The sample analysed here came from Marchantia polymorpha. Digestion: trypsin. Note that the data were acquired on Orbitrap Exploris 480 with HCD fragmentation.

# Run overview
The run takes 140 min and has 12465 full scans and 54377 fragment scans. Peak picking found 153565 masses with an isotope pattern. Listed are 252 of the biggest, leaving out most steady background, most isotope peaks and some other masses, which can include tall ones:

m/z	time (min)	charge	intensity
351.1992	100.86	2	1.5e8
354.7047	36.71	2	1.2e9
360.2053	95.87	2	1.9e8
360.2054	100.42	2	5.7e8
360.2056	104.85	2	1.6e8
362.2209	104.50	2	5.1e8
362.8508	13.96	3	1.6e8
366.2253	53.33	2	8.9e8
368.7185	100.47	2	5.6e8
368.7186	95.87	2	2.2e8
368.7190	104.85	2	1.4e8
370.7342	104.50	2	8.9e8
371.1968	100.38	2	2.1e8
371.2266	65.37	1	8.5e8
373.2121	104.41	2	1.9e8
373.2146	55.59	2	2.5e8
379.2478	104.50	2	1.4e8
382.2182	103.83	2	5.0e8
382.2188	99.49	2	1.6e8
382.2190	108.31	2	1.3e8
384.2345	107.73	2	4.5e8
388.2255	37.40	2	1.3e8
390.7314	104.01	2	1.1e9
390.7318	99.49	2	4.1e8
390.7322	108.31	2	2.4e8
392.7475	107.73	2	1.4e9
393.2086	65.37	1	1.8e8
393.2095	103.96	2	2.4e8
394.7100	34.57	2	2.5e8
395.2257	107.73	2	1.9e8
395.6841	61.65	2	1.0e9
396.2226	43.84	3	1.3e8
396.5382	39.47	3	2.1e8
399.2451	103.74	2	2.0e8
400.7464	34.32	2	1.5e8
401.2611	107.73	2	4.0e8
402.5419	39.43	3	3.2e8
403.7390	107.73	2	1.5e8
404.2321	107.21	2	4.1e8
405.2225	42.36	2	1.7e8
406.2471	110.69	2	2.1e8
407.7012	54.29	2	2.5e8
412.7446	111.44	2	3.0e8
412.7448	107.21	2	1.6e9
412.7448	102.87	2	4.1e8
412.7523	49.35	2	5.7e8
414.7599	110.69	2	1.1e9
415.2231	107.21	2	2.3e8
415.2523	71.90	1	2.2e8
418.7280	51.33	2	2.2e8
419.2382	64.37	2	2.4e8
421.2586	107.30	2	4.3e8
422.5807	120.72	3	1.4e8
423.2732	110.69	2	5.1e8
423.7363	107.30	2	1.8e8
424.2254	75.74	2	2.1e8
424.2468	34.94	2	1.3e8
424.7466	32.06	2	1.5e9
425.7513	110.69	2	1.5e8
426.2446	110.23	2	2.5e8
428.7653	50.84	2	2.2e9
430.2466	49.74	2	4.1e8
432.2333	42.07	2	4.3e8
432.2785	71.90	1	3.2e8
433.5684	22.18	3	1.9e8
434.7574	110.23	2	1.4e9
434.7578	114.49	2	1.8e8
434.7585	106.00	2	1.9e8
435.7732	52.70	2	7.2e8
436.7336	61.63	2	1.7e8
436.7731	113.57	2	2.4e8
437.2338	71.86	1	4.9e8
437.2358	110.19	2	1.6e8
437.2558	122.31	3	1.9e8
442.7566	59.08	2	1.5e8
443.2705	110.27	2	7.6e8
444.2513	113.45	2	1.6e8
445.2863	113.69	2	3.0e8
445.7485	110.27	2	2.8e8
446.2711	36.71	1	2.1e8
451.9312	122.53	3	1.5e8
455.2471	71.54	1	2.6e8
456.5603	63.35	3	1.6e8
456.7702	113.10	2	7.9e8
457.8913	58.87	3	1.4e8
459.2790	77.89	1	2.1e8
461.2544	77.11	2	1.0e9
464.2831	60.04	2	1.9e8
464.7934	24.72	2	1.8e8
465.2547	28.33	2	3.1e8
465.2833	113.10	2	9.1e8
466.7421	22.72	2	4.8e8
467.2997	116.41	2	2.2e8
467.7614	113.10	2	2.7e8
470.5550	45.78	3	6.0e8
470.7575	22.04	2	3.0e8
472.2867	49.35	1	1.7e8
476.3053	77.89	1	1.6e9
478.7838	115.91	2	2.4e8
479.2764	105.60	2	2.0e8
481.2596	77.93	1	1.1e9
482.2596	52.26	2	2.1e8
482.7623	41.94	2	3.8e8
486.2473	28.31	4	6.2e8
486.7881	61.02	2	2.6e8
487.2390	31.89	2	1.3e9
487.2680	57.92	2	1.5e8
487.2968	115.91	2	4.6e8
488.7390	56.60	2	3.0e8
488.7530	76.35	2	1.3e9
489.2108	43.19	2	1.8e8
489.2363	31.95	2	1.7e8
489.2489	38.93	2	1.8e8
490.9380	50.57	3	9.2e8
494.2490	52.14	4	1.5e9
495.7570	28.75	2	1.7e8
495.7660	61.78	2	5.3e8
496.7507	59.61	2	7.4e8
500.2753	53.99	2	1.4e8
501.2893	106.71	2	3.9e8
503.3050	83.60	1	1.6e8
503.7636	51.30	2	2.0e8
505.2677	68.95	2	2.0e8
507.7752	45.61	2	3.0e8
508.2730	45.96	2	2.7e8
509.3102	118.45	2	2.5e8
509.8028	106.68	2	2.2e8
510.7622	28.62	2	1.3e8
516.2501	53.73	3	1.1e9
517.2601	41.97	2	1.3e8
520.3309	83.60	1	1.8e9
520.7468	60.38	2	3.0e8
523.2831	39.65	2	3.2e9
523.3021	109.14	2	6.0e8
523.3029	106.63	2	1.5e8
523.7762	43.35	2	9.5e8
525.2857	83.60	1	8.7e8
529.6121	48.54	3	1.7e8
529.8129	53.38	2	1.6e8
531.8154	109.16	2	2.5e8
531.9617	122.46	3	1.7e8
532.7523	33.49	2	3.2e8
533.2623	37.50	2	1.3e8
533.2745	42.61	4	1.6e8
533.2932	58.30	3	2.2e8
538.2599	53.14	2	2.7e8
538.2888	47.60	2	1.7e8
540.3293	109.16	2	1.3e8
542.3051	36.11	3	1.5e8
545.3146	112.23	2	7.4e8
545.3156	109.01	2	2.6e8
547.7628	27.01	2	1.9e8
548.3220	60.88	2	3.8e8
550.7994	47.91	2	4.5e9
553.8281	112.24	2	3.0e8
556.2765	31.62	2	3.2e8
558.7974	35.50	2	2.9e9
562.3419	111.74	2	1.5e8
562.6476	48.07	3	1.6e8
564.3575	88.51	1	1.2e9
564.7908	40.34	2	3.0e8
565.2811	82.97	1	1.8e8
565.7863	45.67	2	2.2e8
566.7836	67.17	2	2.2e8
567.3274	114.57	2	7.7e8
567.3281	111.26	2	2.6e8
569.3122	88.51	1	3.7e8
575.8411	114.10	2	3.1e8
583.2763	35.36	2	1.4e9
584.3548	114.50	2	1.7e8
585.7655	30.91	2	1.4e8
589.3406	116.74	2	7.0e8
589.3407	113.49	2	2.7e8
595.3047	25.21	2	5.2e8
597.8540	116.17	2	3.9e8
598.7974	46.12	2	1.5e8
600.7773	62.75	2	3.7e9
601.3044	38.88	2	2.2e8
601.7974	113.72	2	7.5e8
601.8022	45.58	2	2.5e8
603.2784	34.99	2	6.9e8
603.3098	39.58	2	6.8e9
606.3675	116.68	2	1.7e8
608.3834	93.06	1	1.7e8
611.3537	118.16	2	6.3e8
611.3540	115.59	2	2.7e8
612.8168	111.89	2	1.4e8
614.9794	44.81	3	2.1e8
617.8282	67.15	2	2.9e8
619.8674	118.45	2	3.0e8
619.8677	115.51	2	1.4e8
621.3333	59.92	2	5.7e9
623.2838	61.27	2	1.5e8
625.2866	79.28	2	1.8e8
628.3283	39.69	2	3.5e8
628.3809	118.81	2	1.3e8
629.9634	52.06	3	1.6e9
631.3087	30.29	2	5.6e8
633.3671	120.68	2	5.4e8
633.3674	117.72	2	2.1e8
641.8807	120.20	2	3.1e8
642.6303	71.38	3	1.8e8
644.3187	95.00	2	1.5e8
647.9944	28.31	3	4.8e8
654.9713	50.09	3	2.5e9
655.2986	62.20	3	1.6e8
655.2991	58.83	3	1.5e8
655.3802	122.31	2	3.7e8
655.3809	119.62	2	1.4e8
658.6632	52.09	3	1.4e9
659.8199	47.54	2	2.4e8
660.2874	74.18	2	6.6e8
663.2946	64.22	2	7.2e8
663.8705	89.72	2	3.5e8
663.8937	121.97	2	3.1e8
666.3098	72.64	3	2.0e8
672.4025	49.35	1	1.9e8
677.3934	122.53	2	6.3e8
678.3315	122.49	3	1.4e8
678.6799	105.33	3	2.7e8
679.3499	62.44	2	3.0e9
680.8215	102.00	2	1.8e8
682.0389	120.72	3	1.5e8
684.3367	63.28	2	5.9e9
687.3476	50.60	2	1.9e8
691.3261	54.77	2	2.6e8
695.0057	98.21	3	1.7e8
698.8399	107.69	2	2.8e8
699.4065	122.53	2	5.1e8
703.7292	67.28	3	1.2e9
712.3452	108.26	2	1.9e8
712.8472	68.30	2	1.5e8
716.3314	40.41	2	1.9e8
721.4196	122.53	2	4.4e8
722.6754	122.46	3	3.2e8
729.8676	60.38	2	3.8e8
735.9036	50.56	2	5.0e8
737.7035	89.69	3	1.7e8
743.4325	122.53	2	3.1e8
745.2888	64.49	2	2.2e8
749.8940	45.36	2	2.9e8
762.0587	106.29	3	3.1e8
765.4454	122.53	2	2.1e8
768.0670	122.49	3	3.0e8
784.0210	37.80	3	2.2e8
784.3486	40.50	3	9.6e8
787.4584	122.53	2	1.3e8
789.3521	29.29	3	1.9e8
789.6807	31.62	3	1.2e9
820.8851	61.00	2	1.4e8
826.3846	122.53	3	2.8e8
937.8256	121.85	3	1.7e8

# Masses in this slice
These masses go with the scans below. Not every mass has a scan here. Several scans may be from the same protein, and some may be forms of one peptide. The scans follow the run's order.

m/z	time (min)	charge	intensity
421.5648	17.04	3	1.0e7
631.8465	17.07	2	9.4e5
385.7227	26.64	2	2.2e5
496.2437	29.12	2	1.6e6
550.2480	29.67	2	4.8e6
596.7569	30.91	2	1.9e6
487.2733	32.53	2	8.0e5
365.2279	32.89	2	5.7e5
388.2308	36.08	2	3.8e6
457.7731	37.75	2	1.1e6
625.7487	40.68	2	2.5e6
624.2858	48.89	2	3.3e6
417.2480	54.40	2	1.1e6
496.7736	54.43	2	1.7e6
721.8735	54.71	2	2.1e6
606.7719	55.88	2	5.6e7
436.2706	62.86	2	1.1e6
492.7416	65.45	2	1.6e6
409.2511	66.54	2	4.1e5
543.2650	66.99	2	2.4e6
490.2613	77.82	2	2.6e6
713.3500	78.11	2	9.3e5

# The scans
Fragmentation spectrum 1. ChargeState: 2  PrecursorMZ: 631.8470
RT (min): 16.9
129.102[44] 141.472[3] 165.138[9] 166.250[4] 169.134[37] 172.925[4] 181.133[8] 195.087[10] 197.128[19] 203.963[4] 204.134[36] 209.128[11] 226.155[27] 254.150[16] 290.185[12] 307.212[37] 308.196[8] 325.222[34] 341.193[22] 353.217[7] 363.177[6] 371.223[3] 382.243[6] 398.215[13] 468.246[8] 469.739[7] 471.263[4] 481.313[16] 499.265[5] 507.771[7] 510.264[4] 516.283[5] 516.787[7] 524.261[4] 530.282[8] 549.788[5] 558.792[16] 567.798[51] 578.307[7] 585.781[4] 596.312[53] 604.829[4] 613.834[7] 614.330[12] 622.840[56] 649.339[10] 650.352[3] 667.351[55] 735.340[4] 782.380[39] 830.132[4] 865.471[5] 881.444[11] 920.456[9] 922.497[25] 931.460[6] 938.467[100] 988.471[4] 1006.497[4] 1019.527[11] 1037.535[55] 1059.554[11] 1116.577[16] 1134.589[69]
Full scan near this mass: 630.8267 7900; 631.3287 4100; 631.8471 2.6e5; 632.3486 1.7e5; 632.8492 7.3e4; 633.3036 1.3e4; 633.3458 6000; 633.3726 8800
Interpreted peaks: 204.134 is y2 +GK, 341.193 is y3 +H, 398.215 is y4 +G, 499.265 is y5 +T, 596.312 is y6 +P, 667.351 is y7 +A, 782.380 is y8 +D, 881.444 is y9 +V, 938.467 is y10 +G, 469.739 is y10++, 1037.535 is y11 +V, 1134.589 is y12 +P, 567.798 is y12++, 226.155 is b2 +KP, 325.222 is b3 +V, 382.243 is b4 +G, 481.313 is b5 +V, 865.471 is b9, 922.497 is b10 +G, 1059.554 is b11 +H, 530.282 is b11++, 1116.577 is b12 +G, 558.792 is b12++, 129.102 is y1-H2O, 578.307 is y6-H2O, 649.339 is y7-H2O, 920.456 is y10-H2O, 1019.527 is y11-H2O, 510.264 is y11-H2O++, 209.128 is b2-NH3, 307.212 is b3-H2O, 308.196 is b3-NH3, 650.352 is b7-NH3, 549.788 is b12-H2O++, 622.840 is prec-H2O++, 169.134 is int. PV-CO, 195.087 is int. GH, 197.128 is int. PV, 254.150 is int. PVG, 353.217 is int. PVGV, 468.246 is int. PVGVD
Call: KPVGVDAPTGHGK
How sure: 99%

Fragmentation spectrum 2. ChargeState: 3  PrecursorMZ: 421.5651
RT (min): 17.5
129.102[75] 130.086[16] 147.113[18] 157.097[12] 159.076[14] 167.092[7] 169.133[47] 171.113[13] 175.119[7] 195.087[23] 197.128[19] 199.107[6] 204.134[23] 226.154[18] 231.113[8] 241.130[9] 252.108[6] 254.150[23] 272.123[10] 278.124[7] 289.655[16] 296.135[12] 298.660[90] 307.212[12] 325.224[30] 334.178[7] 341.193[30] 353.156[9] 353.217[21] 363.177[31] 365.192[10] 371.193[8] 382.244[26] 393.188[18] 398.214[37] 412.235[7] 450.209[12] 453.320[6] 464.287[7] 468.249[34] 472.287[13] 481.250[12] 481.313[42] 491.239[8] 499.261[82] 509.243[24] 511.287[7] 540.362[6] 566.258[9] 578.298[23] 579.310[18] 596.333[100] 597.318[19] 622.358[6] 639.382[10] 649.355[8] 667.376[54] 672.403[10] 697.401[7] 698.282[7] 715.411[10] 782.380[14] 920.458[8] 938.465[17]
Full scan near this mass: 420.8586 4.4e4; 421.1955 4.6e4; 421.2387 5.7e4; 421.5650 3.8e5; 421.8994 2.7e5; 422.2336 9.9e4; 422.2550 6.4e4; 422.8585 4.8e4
The same neutral mass as scan 1, in a different charge state. Recurring here: scan 1's b4, b5, y2, y3, y4, y5, y8 and y10.
Interpreted peaks: 147.113 is y1 +K, 204.134 is y2 +G, 341.193 is y3 +H, 398.214 is y4 +G, 499.261 is y5 +T, 298.660 is y6++ +P, 334.178 is y7++ +A, 782.380 is y8 +D, 938.465 is y10 +GV, 226.154 is b2 +KP, 325.224 is b3 +V, 382.244 is b4 +G, 481.313 is b5 +V, 596.333 is b6 +D, 667.376 is b7 +A, 129.102 is y1-H2O, 130.086 is y1-NH3, 481.250 is y5-H2O, 241.130 is y5-H2O++, 578.298 is y6-H2O, 289.655 is y6-H2O++, 920.458 is y10-H2O, 307.212 is b3-H2O, 464.287 is b5-NH3, 579.310 is b6-NH3, 453.320 is a5, 639.382 is a7, 157.097 is int. VG, 159.076 is int. TG, 167.092 is int. GH-CO, 169.133 is int. PV-CO, 171.113 is int. PT-CO, 195.087 is int. GH, 197.128 is int. PV, 199.107 is int. PT, 252.108 is int. GHG, 254.150 is int. PVG, 272.123 is int. GVD, 278.124 is int. TGH-H2O, 296.135 is int. TGH, 353.156 is int. TGHG, 353.217 is int. PVGV, 371.193 is int. VGVD, 393.188 is int. PTGH, 450.209 is int. PTGHG
Call: KPVGVDAPTGHGK
How sure: 99%

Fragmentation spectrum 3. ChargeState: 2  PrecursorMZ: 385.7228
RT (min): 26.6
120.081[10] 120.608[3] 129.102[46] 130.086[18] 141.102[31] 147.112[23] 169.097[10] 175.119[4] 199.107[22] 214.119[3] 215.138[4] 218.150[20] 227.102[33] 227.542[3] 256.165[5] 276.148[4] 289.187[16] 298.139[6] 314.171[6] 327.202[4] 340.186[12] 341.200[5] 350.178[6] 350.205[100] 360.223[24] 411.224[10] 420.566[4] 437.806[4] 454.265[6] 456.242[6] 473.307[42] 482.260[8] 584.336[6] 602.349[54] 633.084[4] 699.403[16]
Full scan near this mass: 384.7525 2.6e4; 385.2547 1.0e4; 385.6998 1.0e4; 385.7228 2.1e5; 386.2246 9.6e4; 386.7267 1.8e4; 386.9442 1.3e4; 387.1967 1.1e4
Interpreted peaks: 147.112 is y1 +K, 218.150 is y2 +A, 289.187 is y3 +A, 360.223 is y4 +A, 473.307 is y5 +L, 602.349 is y6 +E, 699.403 is y7 +P, 350.205 is y7++, 169.097 is b2 +AP, 298.139 is b3 +E, 411.224 is b4 +L, 482.260 is b5 +A, 129.102 is y1-H2O, 130.086 is y1-NH3, 584.336 is y6-H2O, 341.200 is y7-H2O++, 141.102 is a2, 454.265 is a5, 199.107 is int. PE-CO, 214.119 is int. AAA, 227.102 is int. PE, 256.165 is int. LAA, 314.171 is int. ELA, 327.202 is int. LAAA, 340.186 is int. PEL
Call: APELAAAK
How sure: 99%

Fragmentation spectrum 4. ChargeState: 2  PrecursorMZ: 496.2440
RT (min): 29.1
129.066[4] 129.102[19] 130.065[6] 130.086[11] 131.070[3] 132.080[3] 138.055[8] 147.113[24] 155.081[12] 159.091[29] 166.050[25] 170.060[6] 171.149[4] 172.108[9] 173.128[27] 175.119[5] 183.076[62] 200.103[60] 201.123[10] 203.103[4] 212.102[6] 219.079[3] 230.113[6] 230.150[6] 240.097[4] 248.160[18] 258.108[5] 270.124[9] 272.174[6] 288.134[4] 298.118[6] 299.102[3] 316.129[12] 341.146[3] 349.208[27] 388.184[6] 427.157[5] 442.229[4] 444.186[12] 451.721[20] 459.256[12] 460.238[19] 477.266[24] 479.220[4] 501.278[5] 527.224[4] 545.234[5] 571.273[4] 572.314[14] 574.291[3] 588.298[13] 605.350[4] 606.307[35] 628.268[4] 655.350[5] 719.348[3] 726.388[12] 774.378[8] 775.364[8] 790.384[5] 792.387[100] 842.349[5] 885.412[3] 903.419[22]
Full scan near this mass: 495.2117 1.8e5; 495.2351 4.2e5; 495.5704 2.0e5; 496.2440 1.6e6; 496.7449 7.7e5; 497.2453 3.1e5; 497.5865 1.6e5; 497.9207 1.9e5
Interpreted peaks: 147.113 is y1 +K, 248.160 is y2 +T, 349.208 is y3 +T, 477.266 is y4 +Q, 606.307 is y5 +E, 792.387 is y6 +W, 200.103 is b2 +AQ, 129.102 is y1-H2O, 130.086 is y1-NH3, 230.150 is y2-H2O, 459.256 is y4-H2O, 460.238 is y4-NH3, 588.298 is y5-H2O, 774.378 is y6-H2O, 775.364 is y6-NH3, 388.184 is y6-NH3++, 903.419 is y7-NH3, 451.721 is y7-H2O++, 183.076 is b2-NH3, 172.108 is a2, 203.103 is int. TT, 212.102 is int. QT-H2O, 230.113 is int. QT, 240.097 is int. EQ-H2O, 258.108 is int. EQ, 288.134 is int. WE-CO, 298.118 is int. WE-H2O, 316.129 is int. WE, 444.186 is int. QWE, 545.234 is int. WEQT, 159.091 is W immonium
Call: AQWEQTTK
How sure: 99%

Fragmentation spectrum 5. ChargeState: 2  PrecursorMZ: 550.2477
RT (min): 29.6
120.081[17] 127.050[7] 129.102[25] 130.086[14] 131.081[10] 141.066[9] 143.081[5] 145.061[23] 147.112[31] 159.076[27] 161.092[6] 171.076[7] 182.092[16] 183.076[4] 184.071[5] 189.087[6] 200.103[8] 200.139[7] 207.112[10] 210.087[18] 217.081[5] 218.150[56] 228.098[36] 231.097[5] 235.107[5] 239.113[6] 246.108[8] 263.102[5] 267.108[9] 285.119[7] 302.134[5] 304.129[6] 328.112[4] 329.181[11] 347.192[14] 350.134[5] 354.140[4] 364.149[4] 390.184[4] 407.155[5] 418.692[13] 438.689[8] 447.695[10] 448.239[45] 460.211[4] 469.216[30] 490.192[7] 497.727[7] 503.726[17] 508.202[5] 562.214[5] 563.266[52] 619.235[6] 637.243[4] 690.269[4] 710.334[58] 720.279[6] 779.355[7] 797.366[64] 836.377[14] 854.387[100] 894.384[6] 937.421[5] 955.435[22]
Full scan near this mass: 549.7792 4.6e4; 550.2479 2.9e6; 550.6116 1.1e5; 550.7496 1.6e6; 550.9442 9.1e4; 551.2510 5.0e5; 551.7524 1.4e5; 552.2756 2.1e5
Interpreted peaks: 147.112 is y1 +K, 218.150 is y2 +A, 347.192 is y3 +E, 448.239 is y4 +T, 563.266 is y5 +D, 710.334 is y6 +F, 797.366 is y7 +S, 854.387 is y8 +G, 955.435 is y9 +T, 145.061 is b2 +GS, 246.108 is b3 +T, 129.102 is y1-H2O, 130.086 is y1-NH3, 200.139 is y2-H2O, 329.181 is y3-H2O, 779.355 is y7-H2O, 390.184 is y7-H2O++, 836.377 is y8-H2O, 418.692 is y8-H2O++, 937.421 is y9-H2O, 469.216 is y9-H2O++, 127.050 is b2-H2O, 228.098 is b3-H2O, 285.119 is b4-H2O, 131.081 is int. TG-CO, 141.066 is int. TG-H2O, 159.076 is int. TG, 161.092 is int. ST-CO, 171.076 is int. ST-H2O, 189.087 is int. ST, 207.112 is int. SF-CO, 217.081 is int. DT, 231.097 is int. TE, 235.107 is int. SF, 263.102 is int. FD, 302.134 is int. TEA, 350.134 is int. SFD, 364.149 is int. FDT, 407.155 is int. GSFD, 120.081 is F immonium
Call: GSTGSFDTEAK
How sure: 99%

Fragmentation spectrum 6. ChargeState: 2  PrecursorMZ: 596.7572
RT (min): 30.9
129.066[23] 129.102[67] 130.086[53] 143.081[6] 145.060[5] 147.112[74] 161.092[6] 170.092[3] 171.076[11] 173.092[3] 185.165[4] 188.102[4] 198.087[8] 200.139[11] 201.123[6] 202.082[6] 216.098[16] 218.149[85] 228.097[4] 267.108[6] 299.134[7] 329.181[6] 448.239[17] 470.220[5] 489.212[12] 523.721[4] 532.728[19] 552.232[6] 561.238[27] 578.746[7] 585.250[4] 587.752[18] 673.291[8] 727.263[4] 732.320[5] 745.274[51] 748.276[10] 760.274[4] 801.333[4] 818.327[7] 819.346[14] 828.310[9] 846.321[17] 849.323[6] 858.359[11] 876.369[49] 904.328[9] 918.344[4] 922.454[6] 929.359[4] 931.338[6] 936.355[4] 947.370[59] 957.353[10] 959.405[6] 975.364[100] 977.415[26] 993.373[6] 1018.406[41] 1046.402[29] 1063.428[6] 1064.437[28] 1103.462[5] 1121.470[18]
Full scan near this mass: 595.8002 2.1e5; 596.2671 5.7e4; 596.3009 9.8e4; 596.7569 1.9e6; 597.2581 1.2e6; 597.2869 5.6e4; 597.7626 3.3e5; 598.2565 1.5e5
Compared with scan 5, this peptide measures about 93.02 Da heavier. The peaks in common include that scan's y1, y2 and y4.
Interpreted peaks: 147.112 is y1 +K, 218.149 is y2 +A, 448.239 is y4 +TE, 585.250 is y5 +D[+21.9819], 732.320 is y6 +F, 819.346 is y7 +S, 876.369 is y8 +G, 977.415 is y9 +T, 489.212 is y9++, 532.728 is y10++ +S, 1121.470 is y11 +G, 561.238 is y11++, 129.066 is b2 +AG, 216.098 is b3 +S, 745.274 is b8, 846.321 is b9 +T, 975.364 is b10 +E, 1046.402 is b11 +A, 129.102 is y1-H2O, 130.086 is y1-NH3, 200.139 is y2-H2O, 201.123 is y2-NH3, 329.181 is y3-H2O, 801.333 is y7-H2O, 858.359 is y8-H2O, 959.405 is y9-H2O, 523.721 is y10-H2O++, 1103.462 is y11-H2O, 552.232 is y11-H2O++, 198.087 is b3-H2O, 299.134 is b4-H2O, 727.263 is b8-H2O, 828.310 is b9-H2O, 957.353 is b10-H2O, 188.102 is a3, 818.327 is a9, 947.370 is a10, 1018.406 is a11, 587.752 is prec-H2O++, 145.060 is int. GS
Call: AGSTGSFDTEAK, carrying a sodium ion in place of a proton (+21.982 Da) at an undetermined site
How sure: 90%

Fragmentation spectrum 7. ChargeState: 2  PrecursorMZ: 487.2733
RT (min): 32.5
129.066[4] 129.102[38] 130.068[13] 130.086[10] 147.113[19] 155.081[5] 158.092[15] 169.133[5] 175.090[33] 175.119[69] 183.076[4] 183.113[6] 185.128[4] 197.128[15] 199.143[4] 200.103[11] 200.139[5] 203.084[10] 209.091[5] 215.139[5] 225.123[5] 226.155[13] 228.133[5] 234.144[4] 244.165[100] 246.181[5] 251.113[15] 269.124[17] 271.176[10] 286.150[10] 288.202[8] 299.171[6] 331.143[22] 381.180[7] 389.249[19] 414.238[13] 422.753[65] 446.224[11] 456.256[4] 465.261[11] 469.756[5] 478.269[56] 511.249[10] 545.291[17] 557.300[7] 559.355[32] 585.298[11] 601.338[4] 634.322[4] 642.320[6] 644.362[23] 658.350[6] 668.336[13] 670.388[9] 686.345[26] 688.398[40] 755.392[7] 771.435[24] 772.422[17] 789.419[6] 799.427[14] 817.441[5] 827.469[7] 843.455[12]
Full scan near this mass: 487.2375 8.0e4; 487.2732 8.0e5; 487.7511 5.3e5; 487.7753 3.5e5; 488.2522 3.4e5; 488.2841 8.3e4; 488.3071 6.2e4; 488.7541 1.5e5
Interpreted peaks: 175.119 is y1 +R, 288.202 is y2 +L, 389.249 is y3 +T, 559.355 is y5 +GL, 688.398 is y6 +E, 422.753 is y7++ +R, 286.150 is b2 +ER, 585.298 is b5 +EGL, 686.345 is b6 +T, 799.427 is b7 +L, 158.092 is y1-NH3, 271.176 is y2-NH3, 670.388 is y6-H2O, 827.469 is y7-NH3, 414.238 is y7-NH3++, 269.124 is b2-NH3, 668.336 is b6-H2O, 557.300 is a5, 658.350 is a6, 771.435 is a7, 478.269 is prec-H2O++, 197.128 is int. LT-H2O, 215.139 is int. LT, 456.256 is int. REGL
Call: EREGLTLR
How sure: 90%
Looks chimeric with: MAQVVSDPK, 2+, precursor 487.75. Ions: 147.113 is y1, 203.084 is b2, 244.165 is y2, 331.143 is b3, 446.224 is y4, 545.291 is y5, 644.362 is y6, 772.422 is y7, 843.455 is y8

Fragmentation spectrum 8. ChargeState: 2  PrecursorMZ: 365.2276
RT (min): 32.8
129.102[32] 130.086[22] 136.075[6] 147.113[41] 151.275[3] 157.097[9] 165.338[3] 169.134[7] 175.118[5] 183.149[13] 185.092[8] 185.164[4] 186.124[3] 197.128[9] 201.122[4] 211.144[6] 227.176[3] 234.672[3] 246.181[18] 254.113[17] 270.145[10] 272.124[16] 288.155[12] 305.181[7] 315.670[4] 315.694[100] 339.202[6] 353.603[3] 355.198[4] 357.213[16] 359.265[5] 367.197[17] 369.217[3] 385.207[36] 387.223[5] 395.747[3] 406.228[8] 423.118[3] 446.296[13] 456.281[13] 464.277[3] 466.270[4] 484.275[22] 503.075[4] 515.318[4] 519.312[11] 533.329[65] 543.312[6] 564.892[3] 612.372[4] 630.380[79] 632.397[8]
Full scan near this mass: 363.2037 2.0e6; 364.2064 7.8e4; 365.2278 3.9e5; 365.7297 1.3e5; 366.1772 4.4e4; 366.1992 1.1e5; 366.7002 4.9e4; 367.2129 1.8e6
Interpreted peaks: 147.113 is y1 +K, 246.181 is y2 +V, 359.265 is y3 +L, 446.296 is y4 +S, 533.329 is y5 +S, 630.380 is y6 +P, 315.694 is y6++, 197.128 is b2 +VP, 484.275 is b5 +SSL, 129.102 is y1-H2O, 130.086 is y1-NH3, 515.318 is y5-H2O, 612.372 is y6-H2O, 169.134 is a2, 456.281 is a5, 157.097 is int. PS-CO, 185.092 is int. PS, 201.122 is int. SL, 254.113 is int. PSS-H2O, 270.145 is int. SSL-H2O, 272.124 is int. PSS, 288.155 is int. SSL, 385.207 is int. PSSL, 387.223 is int. SSLV
Call: VPSSLVK
How sure: 99%

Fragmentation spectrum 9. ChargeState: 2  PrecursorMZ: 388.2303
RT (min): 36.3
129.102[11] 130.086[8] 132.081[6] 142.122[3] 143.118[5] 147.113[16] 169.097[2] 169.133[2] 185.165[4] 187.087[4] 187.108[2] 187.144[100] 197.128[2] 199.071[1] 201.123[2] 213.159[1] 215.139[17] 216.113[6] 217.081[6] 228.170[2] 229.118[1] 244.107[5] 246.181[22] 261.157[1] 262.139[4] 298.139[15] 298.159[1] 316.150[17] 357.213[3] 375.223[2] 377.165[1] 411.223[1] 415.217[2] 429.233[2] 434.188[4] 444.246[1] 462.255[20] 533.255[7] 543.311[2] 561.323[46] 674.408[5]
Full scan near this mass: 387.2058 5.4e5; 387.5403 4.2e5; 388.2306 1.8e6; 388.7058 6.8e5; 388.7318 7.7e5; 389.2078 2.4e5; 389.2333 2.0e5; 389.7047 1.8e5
Interpreted peaks: 147.113 is y1 +K, 246.181 is y2 +V, 375.223 is y3 +E, 462.255 is y4 +S, 561.323 is y5 +V, 674.408 is y6 +L, 215.139 is b2 +TL, 129.102 is y1-H2O, 130.086 is y1-NH3, 228.170 is y2-H2O, 357.213 is y3-H2O, 444.246 is y4-H2O, 543.311 is y5-H2O, 197.128 is b2-H2O, 187.144 is a2, 169.097 is int. VS-H2O, 185.165 is int. LV-CO, 187.108 is int. VS, 199.071 is int. SE-H2O, 201.123 is int. EV-CO, 213.159 is int. LV, 217.081 is int. SE, 229.118 is int. EV, 298.139 is int. VSE-H2O, 316.150 is int. VSE, 415.217 is int. VSEV, 429.233 is int. LVSE
Call: TLVSEVK
How sure: 98%

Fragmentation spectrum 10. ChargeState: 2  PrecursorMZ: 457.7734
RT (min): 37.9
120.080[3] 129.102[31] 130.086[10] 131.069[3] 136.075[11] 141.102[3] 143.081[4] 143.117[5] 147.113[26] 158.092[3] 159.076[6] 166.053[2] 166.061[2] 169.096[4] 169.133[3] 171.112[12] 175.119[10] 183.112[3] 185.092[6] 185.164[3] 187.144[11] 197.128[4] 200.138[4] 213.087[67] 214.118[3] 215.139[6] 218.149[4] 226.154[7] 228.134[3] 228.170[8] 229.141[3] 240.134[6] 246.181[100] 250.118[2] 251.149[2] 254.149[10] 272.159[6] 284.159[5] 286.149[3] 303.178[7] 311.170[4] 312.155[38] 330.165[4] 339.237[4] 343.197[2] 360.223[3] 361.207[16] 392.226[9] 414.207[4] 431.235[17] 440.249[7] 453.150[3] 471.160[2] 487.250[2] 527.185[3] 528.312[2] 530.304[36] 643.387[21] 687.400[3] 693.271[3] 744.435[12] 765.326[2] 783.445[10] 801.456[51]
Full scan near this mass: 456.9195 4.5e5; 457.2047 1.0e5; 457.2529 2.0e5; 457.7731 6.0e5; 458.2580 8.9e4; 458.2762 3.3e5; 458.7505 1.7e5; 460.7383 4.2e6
Interpreted peaks: 175.119 is y1 +R, 303.178 is y2 +Q, 431.235 is y3 +Q, 530.304 is y4 +V, 643.387 is y5 +L, 744.435 is y6 +T, 801.456 is y7 +G, 171.112 is b2 +IG, 272.159 is b3 +T, 158.092 is y1-NH3, 286.149 is y2-NH3, 414.207 is y3-NH3, 783.445 is y7-H2O, 392.226 is y7-H2O++, 254.149 is b3-H2O, 143.117 is a2
Call: IGTLVQQR
How sure: 99%

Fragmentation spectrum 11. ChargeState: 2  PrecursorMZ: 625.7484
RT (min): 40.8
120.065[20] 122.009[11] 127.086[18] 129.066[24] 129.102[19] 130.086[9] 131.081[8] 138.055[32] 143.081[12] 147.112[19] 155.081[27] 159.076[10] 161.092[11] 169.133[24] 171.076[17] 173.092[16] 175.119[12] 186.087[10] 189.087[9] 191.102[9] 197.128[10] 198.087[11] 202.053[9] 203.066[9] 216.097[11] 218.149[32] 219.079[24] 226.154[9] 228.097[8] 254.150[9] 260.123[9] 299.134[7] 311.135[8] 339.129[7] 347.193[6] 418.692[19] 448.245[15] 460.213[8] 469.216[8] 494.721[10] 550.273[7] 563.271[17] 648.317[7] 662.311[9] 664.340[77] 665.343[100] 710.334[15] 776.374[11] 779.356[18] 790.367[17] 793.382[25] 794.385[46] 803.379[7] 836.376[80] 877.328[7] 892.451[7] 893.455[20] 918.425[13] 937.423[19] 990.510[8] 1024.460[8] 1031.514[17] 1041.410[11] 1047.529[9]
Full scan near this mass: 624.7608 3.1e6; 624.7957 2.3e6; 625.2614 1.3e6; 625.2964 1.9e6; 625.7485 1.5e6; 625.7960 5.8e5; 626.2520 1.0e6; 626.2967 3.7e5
Relative to scan 6, this peptide measures about 57.98 Da heavier. The peaks in common include scan 6's b2, b3, y1 and y2. Shifted by that mass: scan 6's y7 to 877.328.
Interpreted peaks: 147.112 is y1 +K, 218.149 is y2 +A, 347.193 is y3 +E, 563.271 is y5 +DT, 710.334 is y6 +F, 877.328 is y7 +S[+79.9663], 129.066 is b2 +AG, 216.097 is b3 +S, 129.102 is y1-H2O, 130.086 is y1-NH3, 779.356 is y7-H3PO4, 836.376 is y8-H3PO4, 418.692 is y8-H3PO4++, 937.423 is y9-H3PO4, 469.216 is y9-H3PO4++, 1024.460 is y10-H3PO4, 198.087 is b3-H2O, 299.134 is b4-H2O
Call: AGSTGS[+79.9663]FDTEAK
How sure: 99%

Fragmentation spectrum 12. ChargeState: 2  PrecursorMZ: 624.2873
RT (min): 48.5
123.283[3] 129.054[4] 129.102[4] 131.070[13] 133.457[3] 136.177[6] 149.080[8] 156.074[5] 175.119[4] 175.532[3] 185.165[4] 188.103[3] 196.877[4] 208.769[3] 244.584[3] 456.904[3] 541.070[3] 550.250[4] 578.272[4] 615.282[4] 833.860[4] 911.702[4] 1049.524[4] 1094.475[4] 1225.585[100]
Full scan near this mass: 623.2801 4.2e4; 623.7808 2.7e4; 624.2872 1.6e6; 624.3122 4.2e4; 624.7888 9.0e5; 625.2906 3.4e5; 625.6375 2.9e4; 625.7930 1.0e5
Interpreted peaks: nothing assigned
Call: none found

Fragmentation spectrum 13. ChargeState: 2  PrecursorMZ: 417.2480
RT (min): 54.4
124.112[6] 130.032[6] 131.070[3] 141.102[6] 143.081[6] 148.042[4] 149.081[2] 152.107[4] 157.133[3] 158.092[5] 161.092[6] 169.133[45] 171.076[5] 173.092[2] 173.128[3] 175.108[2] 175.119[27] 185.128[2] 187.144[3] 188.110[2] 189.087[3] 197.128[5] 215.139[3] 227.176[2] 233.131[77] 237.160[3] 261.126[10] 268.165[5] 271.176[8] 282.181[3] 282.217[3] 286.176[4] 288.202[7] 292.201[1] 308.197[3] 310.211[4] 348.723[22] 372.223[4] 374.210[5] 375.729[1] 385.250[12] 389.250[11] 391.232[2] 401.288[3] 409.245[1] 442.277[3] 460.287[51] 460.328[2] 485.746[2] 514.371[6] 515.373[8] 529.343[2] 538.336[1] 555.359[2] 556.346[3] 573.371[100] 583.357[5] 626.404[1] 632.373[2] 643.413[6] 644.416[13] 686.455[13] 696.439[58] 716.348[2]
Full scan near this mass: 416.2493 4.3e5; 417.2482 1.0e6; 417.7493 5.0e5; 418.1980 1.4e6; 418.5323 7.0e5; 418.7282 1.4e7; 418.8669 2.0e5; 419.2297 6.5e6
Interpreted peaks: 175.119 is y1 +R, 288.202 is y2 +L, 389.250 is y3 +T, 460.287 is y4 +A, 573.371 is y5 +L, 686.455 is y6 +I, 261.126 is b2 +M[+15.9949]I, 374.210 is b3 +L, 158.092 is y1-NH3, 271.176 is y2-NH3, 372.223 is y3-NH3, 442.277 is y4-H2O, 555.359 is y5-H2O, 556.346 is y5-NH3, 197.128 is b2-CH4SO, 310.211 is b3-CH4SO, 233.131 is a2, 385.250 is prec-CH4SO++, 157.133 is int. LA-CO, 173.092 is int. AT, 185.128 is int. LA, 187.144 is int. TL-CO, 215.139 is int. TL, 227.176 is int. IL, 268.165 is int. LAT-H2O, 286.176 is int. LAT
Call: M[+15.9949]ILATLR
How sure: 99%

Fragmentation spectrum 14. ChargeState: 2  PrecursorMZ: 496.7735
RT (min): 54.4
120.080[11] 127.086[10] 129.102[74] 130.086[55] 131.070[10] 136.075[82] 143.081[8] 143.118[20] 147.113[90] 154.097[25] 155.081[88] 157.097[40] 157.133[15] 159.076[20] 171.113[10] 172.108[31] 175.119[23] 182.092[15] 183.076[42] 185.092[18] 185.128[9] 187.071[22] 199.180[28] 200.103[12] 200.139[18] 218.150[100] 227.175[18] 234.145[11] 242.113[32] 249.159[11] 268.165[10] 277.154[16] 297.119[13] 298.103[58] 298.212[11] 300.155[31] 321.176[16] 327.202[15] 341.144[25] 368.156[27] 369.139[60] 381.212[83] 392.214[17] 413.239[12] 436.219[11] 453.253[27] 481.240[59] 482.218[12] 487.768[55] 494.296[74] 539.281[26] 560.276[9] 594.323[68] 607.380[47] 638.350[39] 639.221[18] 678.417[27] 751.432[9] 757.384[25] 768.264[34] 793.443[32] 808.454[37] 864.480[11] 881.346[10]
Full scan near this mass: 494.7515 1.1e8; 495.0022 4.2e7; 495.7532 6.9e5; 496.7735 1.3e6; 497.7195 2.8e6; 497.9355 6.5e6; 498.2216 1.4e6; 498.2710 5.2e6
Interpreted peaks: 147.113 is y1 +K, 218.150 is y2 +A, 381.212 is y3 +Y, 494.296 is y4 +L, 607.380 is y5 +L, 678.417 is y6 +A, 793.443 is y7 +D, 864.480 is y8 +A, 200.103 is b2 +QA, 129.102 is y1-H2O, 130.086 is y1-NH3, 200.139 is y2-H2O, 182.092 is b2-H2O, 183.076 is b2-NH3, 297.119 is b3-H2O, 298.103 is b3-NH3, 368.156 is b4-H2O, 369.139 is b4-NH3, 481.240 is b5-H2O, 594.323 is b6-H2O, 757.384 is b7-H2O, 172.108 is a2, 487.768 is prec-H2O++, 157.133 is int. AL-CO, 159.076 is int. AD-CO, 185.128 is int. AL, 187.071 is int. AD, 249.159 is int. LY-CO, 277.154 is int. LY, 298.212 is int. ALL, 300.155 is int. DAL, 136.075 is Y immonium
Call: QADALLYAK
How sure: 99%
Looks chimeric with: LLEGEEC[+45.9877]R, 2+, precursor 497.72. Ions: 175.119 is y1, 227.175 is b2, 413.239 is b4, 639.221 is y5, 768.264 is y6, 881.346 is y7

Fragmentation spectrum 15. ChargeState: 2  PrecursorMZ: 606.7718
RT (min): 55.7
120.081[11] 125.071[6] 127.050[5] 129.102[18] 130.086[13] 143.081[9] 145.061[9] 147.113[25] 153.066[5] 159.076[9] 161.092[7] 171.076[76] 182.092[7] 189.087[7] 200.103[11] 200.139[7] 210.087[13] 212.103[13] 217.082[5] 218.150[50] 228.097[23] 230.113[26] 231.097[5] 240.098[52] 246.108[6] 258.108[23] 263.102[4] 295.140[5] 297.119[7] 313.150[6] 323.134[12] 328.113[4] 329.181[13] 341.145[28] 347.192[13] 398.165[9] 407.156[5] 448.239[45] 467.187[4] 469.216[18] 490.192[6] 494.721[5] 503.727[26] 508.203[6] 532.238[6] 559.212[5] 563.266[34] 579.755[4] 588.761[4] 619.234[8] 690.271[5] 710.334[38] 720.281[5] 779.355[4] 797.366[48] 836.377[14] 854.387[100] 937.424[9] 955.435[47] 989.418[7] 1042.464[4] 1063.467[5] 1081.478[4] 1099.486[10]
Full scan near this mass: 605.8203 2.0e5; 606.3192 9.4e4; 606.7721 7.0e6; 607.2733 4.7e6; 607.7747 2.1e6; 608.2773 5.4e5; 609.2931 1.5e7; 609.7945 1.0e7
Against scan 6, this peptide measures about 20.03 Da heavier. Recurring here: that scan's y1, y2 and y4.
Interpreted peaks: 147.113 is y1 +K, 218.150 is y2 +A, 347.192 is y3 +E, 448.239 is y4 +T, 563.266 is y5 +D, 710.334 is y6 +F, 797.366 is y7 +S, 854.387 is y8 +G, 955.435 is y9 +T, 1042.464 is y10 +S, 1099.486 is y11 +G, 171.076 is b2 +[+42.0106]-AG, 258.108 is b3 +S, 129.102 is y1-H2O, 130.086 is y1-NH3, 200.139 is y2-H2O, 329.181 is y3-H2O, 779.355 is y7-H2O, 836.377 is y8-H2O, 937.424 is y9-H2O, 469.216 is y9-H2O++, 1081.478 is y11-H2O, 153.066 is b2-H2O, 240.098 is b3-H2O, 341.145 is b4-H2O, 398.165 is b5-H2O, 143.081 is a2, 230.113 is a3, 127.050 is int. GS-H2O, 145.061 is int. GS, 159.076 is int. TG, 161.092 is int. ST-CO, 189.087 is int. ST, 217.082 is int. DT, 228.097 is int. GST-H2O, 231.097 is int. TE, 246.108 is int. GST, 263.102 is int. FD, 407.156 is int. GSFD, 120.081 is F immonium
Call: [+42.0106]-AGSTGSFDTEAK
How sure: 99%

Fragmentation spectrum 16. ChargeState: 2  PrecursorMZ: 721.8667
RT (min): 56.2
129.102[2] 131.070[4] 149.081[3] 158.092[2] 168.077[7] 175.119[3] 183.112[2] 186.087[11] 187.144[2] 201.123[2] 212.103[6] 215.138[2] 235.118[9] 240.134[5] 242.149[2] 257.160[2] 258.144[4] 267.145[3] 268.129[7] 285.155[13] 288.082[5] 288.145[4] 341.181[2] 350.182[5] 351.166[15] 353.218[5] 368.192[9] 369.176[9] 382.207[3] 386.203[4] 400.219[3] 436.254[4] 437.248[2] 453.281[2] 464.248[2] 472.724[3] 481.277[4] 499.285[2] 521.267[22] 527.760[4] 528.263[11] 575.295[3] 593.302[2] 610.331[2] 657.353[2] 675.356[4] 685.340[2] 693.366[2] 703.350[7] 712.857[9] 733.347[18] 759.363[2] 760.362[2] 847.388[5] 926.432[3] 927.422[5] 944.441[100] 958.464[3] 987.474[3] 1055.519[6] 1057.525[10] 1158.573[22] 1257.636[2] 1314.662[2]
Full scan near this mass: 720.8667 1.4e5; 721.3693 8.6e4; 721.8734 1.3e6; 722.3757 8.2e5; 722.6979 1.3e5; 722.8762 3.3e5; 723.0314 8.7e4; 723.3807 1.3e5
Interpreted peaks: 175.119 is y1 +R, 464.248 is y4 +TST, 521.267 is y5 +G, 733.347 is y7 +PD, 847.388 is y8 +N, 944.441 is y9 +P, 472.724 is y9++, 1057.525 is y10 +L, 1158.573 is y11 +T, 1257.636 is y12 +V, 1314.662 is y13 +G, 186.087 is b2 +QG, 285.155 is b3 +V, 386.203 is b4 +T, 499.285 is b5 +L, 926.432 is y9-H2O, 927.422 is y9-NH3, 168.077 is b2-H2O, 267.145 is b3-H2O, 268.129 is b3-NH3, 368.192 is b4-H2O, 369.176 is b4-NH3, 481.277 is b5-H2O, 158.092 is a2, 257.160 is a3, 712.857 is prec-H2O++, 183.112 is int. VT-H2O, 187.144 is int. TL-CO, 201.123 is int. VT, 212.103 is int. PN, 215.138 is int. TL, 240.134 is int. GVT-H2O, 258.144 is int. GVT
Call: QGVTLPNPDGTSTR
How sure: 99%

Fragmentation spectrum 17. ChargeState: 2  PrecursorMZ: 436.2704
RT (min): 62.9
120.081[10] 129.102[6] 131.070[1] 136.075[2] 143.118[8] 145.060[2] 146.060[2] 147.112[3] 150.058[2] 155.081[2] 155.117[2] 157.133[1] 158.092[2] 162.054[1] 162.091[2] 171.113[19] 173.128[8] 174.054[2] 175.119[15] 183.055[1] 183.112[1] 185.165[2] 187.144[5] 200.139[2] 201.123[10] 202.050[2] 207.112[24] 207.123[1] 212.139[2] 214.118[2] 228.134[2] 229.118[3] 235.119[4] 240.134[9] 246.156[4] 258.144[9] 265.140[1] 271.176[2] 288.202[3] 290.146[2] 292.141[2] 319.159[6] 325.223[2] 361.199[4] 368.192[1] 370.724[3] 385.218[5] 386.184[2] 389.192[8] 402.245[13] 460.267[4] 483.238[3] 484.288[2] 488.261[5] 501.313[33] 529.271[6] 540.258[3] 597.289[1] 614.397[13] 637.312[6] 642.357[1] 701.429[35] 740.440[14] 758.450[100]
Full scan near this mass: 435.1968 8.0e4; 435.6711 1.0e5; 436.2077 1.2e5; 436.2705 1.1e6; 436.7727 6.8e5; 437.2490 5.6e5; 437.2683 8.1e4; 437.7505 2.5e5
Interpreted peaks: 175.119 is y1 +R, 288.202 is y2 +L, 402.245 is y3 +N, 501.313 is y4 +V, 614.397 is y5 +L, 701.429 is y6 +S, 758.450 is y7 +G, 171.113 is b2 +IG, 258.144 is b3 +S, 158.092 is y1-NH3, 271.176 is y2-NH3, 385.218 is y3-NH3, 484.288 is y4-NH3, 740.440 is y7-H2O, 370.724 is y7-H2O++, 240.134 is b3-H2O, 143.118 is a2, 145.060 is int. GS, 173.128 is int. SL-CO, 183.112 is int. SL-H2O, 200.139 is int. NL-CO, 201.123 is int. SL, 214.118 is int. VN, 228.134 is int. NL
Call: IGSLVNLR
How sure: 99%

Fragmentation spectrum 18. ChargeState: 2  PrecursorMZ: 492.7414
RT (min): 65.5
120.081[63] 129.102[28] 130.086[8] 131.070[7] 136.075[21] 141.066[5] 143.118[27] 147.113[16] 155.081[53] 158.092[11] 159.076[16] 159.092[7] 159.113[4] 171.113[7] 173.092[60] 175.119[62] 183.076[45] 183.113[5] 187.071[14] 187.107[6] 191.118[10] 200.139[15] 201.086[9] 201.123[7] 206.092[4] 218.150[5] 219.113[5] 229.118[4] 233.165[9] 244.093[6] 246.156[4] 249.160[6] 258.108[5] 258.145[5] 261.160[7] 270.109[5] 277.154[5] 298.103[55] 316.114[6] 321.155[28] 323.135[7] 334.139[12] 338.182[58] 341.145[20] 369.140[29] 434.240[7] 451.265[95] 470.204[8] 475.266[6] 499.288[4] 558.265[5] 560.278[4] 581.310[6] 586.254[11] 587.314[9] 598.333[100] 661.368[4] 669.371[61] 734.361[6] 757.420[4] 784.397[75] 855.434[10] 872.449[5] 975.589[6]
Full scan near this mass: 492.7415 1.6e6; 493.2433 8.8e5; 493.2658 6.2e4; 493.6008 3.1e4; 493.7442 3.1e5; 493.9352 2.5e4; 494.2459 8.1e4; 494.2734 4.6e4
Interpreted peaks: 175.119 is y1 +R, 338.182 is y2 +Y, 451.265 is y3 +L, 598.333 is y4 +F, 669.371 is y5 +A, 784.397 is y6 +D, 855.434 is y7 +A, 201.086 is b2 +EA, 316.114 is b3 +D, 158.092 is y1-NH3, 321.155 is y2-NH3, 434.240 is y3-NH3, 581.310 is y4-NH3, 183.076 is b2-H2O, 298.103 is b3-H2O, 369.140 is b4-H2O, 173.092 is a2, 159.076 is int. AD-CO, 187.071 is int. AD, 191.118 is int. AF-CO, 219.113 is int. AF, 233.165 is int. FL-CO, 249.160 is int. LY-CO, 258.108 is int. ADA, 261.160 is int. FL, 277.154 is int. LY, 334.139 is int. DAF, 120.081 is F immonium, 136.075 is Y immonium
Call: EADAFLYR
How sure: 99%

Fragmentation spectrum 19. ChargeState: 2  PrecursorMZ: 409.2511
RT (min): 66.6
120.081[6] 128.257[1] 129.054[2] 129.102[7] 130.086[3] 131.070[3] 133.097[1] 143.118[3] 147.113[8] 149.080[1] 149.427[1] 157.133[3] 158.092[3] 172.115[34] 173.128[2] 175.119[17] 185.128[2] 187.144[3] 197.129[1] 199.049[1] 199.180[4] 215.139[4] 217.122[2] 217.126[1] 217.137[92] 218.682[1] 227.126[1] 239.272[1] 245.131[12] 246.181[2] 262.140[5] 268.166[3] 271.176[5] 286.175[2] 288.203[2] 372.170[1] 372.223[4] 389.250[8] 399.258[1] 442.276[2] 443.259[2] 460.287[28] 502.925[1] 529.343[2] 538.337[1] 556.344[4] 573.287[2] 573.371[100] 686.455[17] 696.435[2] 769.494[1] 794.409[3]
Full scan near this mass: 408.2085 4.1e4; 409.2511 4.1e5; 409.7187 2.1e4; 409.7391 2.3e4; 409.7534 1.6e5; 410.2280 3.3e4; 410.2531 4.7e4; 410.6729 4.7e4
Against scan 13, the neutral mass is about 15.99 Da lighter. Shared peaks include scan 13's y1, y2, y3, y4, y5 and y6. Moved by the same mass: that scan's b2 to 245.131.
Interpreted peaks: 175.119 is y1 +R, 288.203 is y2 +L, 389.250 is y3 +T, 460.287 is y4 +A, 573.371 is y5 +L, 686.455 is y6 +I, 245.131 is b2 +MI, 158.092 is y1-NH3, 271.176 is y2-NH3, 372.223 is y3-NH3, 442.276 is y4-H2O, 443.259 is y4-NH3, 556.344 is y5-NH3, 217.137 is a2, 157.133 is int. LA-CO, 185.128 is int. LA, 187.144 is int. TL-CO, 197.129 is int. TL-H2O, 215.139 is int. TL, 268.166 is int. LAT-H2O, 286.175 is int. LAT, 399.258 is int. ILAT
Call: MILATLR
How sure: 99%

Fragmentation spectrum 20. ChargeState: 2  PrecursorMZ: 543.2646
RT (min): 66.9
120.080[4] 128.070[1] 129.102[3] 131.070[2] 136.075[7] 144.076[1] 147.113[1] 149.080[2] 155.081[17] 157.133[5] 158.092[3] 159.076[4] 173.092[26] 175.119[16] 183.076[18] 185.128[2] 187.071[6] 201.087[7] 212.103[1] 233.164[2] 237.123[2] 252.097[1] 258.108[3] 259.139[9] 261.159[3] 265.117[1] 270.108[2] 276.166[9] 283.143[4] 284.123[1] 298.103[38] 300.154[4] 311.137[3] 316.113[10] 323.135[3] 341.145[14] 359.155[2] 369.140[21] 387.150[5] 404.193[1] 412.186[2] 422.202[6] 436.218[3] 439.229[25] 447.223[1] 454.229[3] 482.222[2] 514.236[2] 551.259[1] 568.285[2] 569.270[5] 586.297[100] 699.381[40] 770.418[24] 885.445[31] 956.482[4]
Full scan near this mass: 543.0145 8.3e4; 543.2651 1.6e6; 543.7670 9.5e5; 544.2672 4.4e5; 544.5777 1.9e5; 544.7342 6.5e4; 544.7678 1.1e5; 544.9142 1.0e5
Interpreted peaks: 175.119 is y1 +R, 276.166 is y2 +T, 439.229 is y3 +Y, 586.297 is y4 +F, 699.381 is y5 +I, 770.418 is y6 +A, 885.445 is y7 +D, 956.482 is y8 +A, 201.087 is b2 +EA, 316.113 is b3 +D, 387.150 is b4 +A, 158.092 is y1-NH3, 259.139 is y2-NH3, 422.202 is y3-NH3, 568.285 is y4-H2O, 569.270 is y4-NH3, 183.076 is b2-H2O, 298.103 is b3-H2O, 369.140 is b4-H2O, 482.222 is b5-H2O, 173.092 is a2, 359.155 is a4, 157.133 is int. AI-CO, 159.076 is int. AD-CO, 185.128 is int. AI, 187.071 is int. AD, 233.164 is int. IF-CO, 237.123 is int. YT-CO, 258.108 is int. ADA, 261.159 is int. IF, 265.117 is int. YT, 283.143 is int. FY-CO, 300.154 is int. DAI, 311.137 is int. FY, 412.186 is int. FYT, 447.223 is int. DAIF, 120.080 is F immonium, 136.075 is Y immonium
Call: EADAIFYTR
How sure: 99%

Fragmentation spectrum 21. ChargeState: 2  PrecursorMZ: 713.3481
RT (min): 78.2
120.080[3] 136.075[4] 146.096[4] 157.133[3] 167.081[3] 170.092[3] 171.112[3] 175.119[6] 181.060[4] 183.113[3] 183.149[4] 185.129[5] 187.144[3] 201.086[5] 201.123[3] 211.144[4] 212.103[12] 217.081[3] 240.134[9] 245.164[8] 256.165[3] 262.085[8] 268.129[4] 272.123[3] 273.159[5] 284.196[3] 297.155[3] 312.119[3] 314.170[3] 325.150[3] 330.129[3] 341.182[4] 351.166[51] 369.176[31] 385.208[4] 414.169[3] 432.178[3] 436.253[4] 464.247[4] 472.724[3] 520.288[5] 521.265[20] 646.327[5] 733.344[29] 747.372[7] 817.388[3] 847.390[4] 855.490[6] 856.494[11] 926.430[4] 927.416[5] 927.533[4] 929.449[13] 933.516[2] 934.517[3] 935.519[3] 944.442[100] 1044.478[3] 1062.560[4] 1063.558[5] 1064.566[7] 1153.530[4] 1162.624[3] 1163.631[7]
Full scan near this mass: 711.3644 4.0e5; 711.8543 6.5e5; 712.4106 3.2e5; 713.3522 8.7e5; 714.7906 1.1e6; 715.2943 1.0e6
Relative to scan 16, the neutral mass is about 17.04 Da lighter. Shared peaks include scan 16's y1, y4, y5, y7, y8, y9 and y9++.
Interpreted peaks: 175.119 is y1 +R, 464.247 is y4 +TST, 521.265 is y5 +G, 733.344 is y7 +PD, 847.390 is y8 +N, 944.442 is y9 +P, 472.724 is y9++, 268.129 is b3 +[-17.0265]-QGV, 369.176 is b4 +T, 926.430 is y9-H2O, 927.416 is y9-NH3, 351.166 is b4-H2O, 240.134 is a3, 341.182 is a4, 183.113 is int. VT-H2O, 183.149 is int. LP-CO, 201.123 is int. VT, 211.144 is int. LP, 212.103 is int. PN
Call: [-17.0265]-QGVTLPNPDGTSTR
How sure: 99%

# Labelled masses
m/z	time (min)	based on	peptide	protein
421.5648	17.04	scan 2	KPVGVDAPTGHGK	CASP-like protein (A0A176VZH5)
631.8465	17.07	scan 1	KPVGVDAPTGHGK	CASP-like protein (A0A176VZH5)
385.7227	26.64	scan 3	APELAAAK	Protein kinase domain-containing protein (A0A176WD77)
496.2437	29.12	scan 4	AQWEQTTK	Flotillin-like (A0A176WQX3)
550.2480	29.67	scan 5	GSTGSFDTEAK	CASP-like protein (A0A176VZH5)
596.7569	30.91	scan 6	AGSTGSFDTEAK + a sodium ion in place of a proton (+21.982 Da) (site open)	CASP-like protein (A0A176VZH5)
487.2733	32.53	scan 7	EREGLTLR	Flotillin-like (A0A176WQX3)
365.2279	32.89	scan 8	VPSSLVK	Protein kinase domain-containing protein (A0A176WD77)
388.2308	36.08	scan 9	TLVSEVK	Histidine--tRNA ligase, cytoplasmic (A0A176WGV7)
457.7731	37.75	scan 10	IGTLVQQR	Histidine--tRNA ligase, cytoplasmic (A0A176WGV7)
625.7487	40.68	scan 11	AGSTGS[+79.9663]FDTEAK	CASP-like protein (A0A176VZH5)
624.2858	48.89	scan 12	unlabelled	-
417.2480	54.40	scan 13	M[+15.9949]ILATLR	CASP-like protein (A0A176VZH5)
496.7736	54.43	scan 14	QADALLYAK	Flotillin-like (A0A176WQX3)
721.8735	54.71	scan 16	QGVTLPNPDGTSTR	CASP-like protein (A0A176VZH5)
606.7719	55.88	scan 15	[+42.0106]-AGSTGSFDTEAK	CASP-like protein (A0A176VZH5)
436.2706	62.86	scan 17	IGSLVNLR	Protein kinase domain-containing protein (A0A176WD77)
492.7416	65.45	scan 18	EADAFLYR	Flotillin-like (A0A176WQX3)
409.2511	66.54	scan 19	MILATLR	CASP-like protein (A0A176VZH5)
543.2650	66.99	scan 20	EADAIFYTR	Flotillin-like (A0A176WQX3)
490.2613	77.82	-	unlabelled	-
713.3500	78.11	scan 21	[-17.0265]-QGVTLPNPDGTSTR	CASP-like protein (A0A176VZH5)

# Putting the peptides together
- Scans 1, 2, 5, 6, 11, 13, 15, 16, 19 and 21: 5 peptides of CASP-like protein (AXG93_3786s1070, A0A176VZH5). These scans cover residues 195-226 and 245-258 of its 383 residues.
- Scans 3, 8 and 17: 3 peptides of Protein kinase domain-containing protein (AXG93_3943s1050, A0A176WD77). These scans cover residues 201-207, 564-571 and 1049-1056 of its 1167 residues.
- Scans 4, 7, 14, 18 and 20: 5 peptides of Flotillin-like (AXG93_2189s1430, A0A176WQX3). These scans cover residues 193-200, 338-345, 407-415, 425-432 and 436-444 of its 572 residues.
- Scans 9 and 10: 2 peptides of Histidine--tRNA ligase, cytoplasmic (AXG93_3415s1320, A0A176WGV7). These scans cover residues 544-550 and 772-779 of its 1002 residues.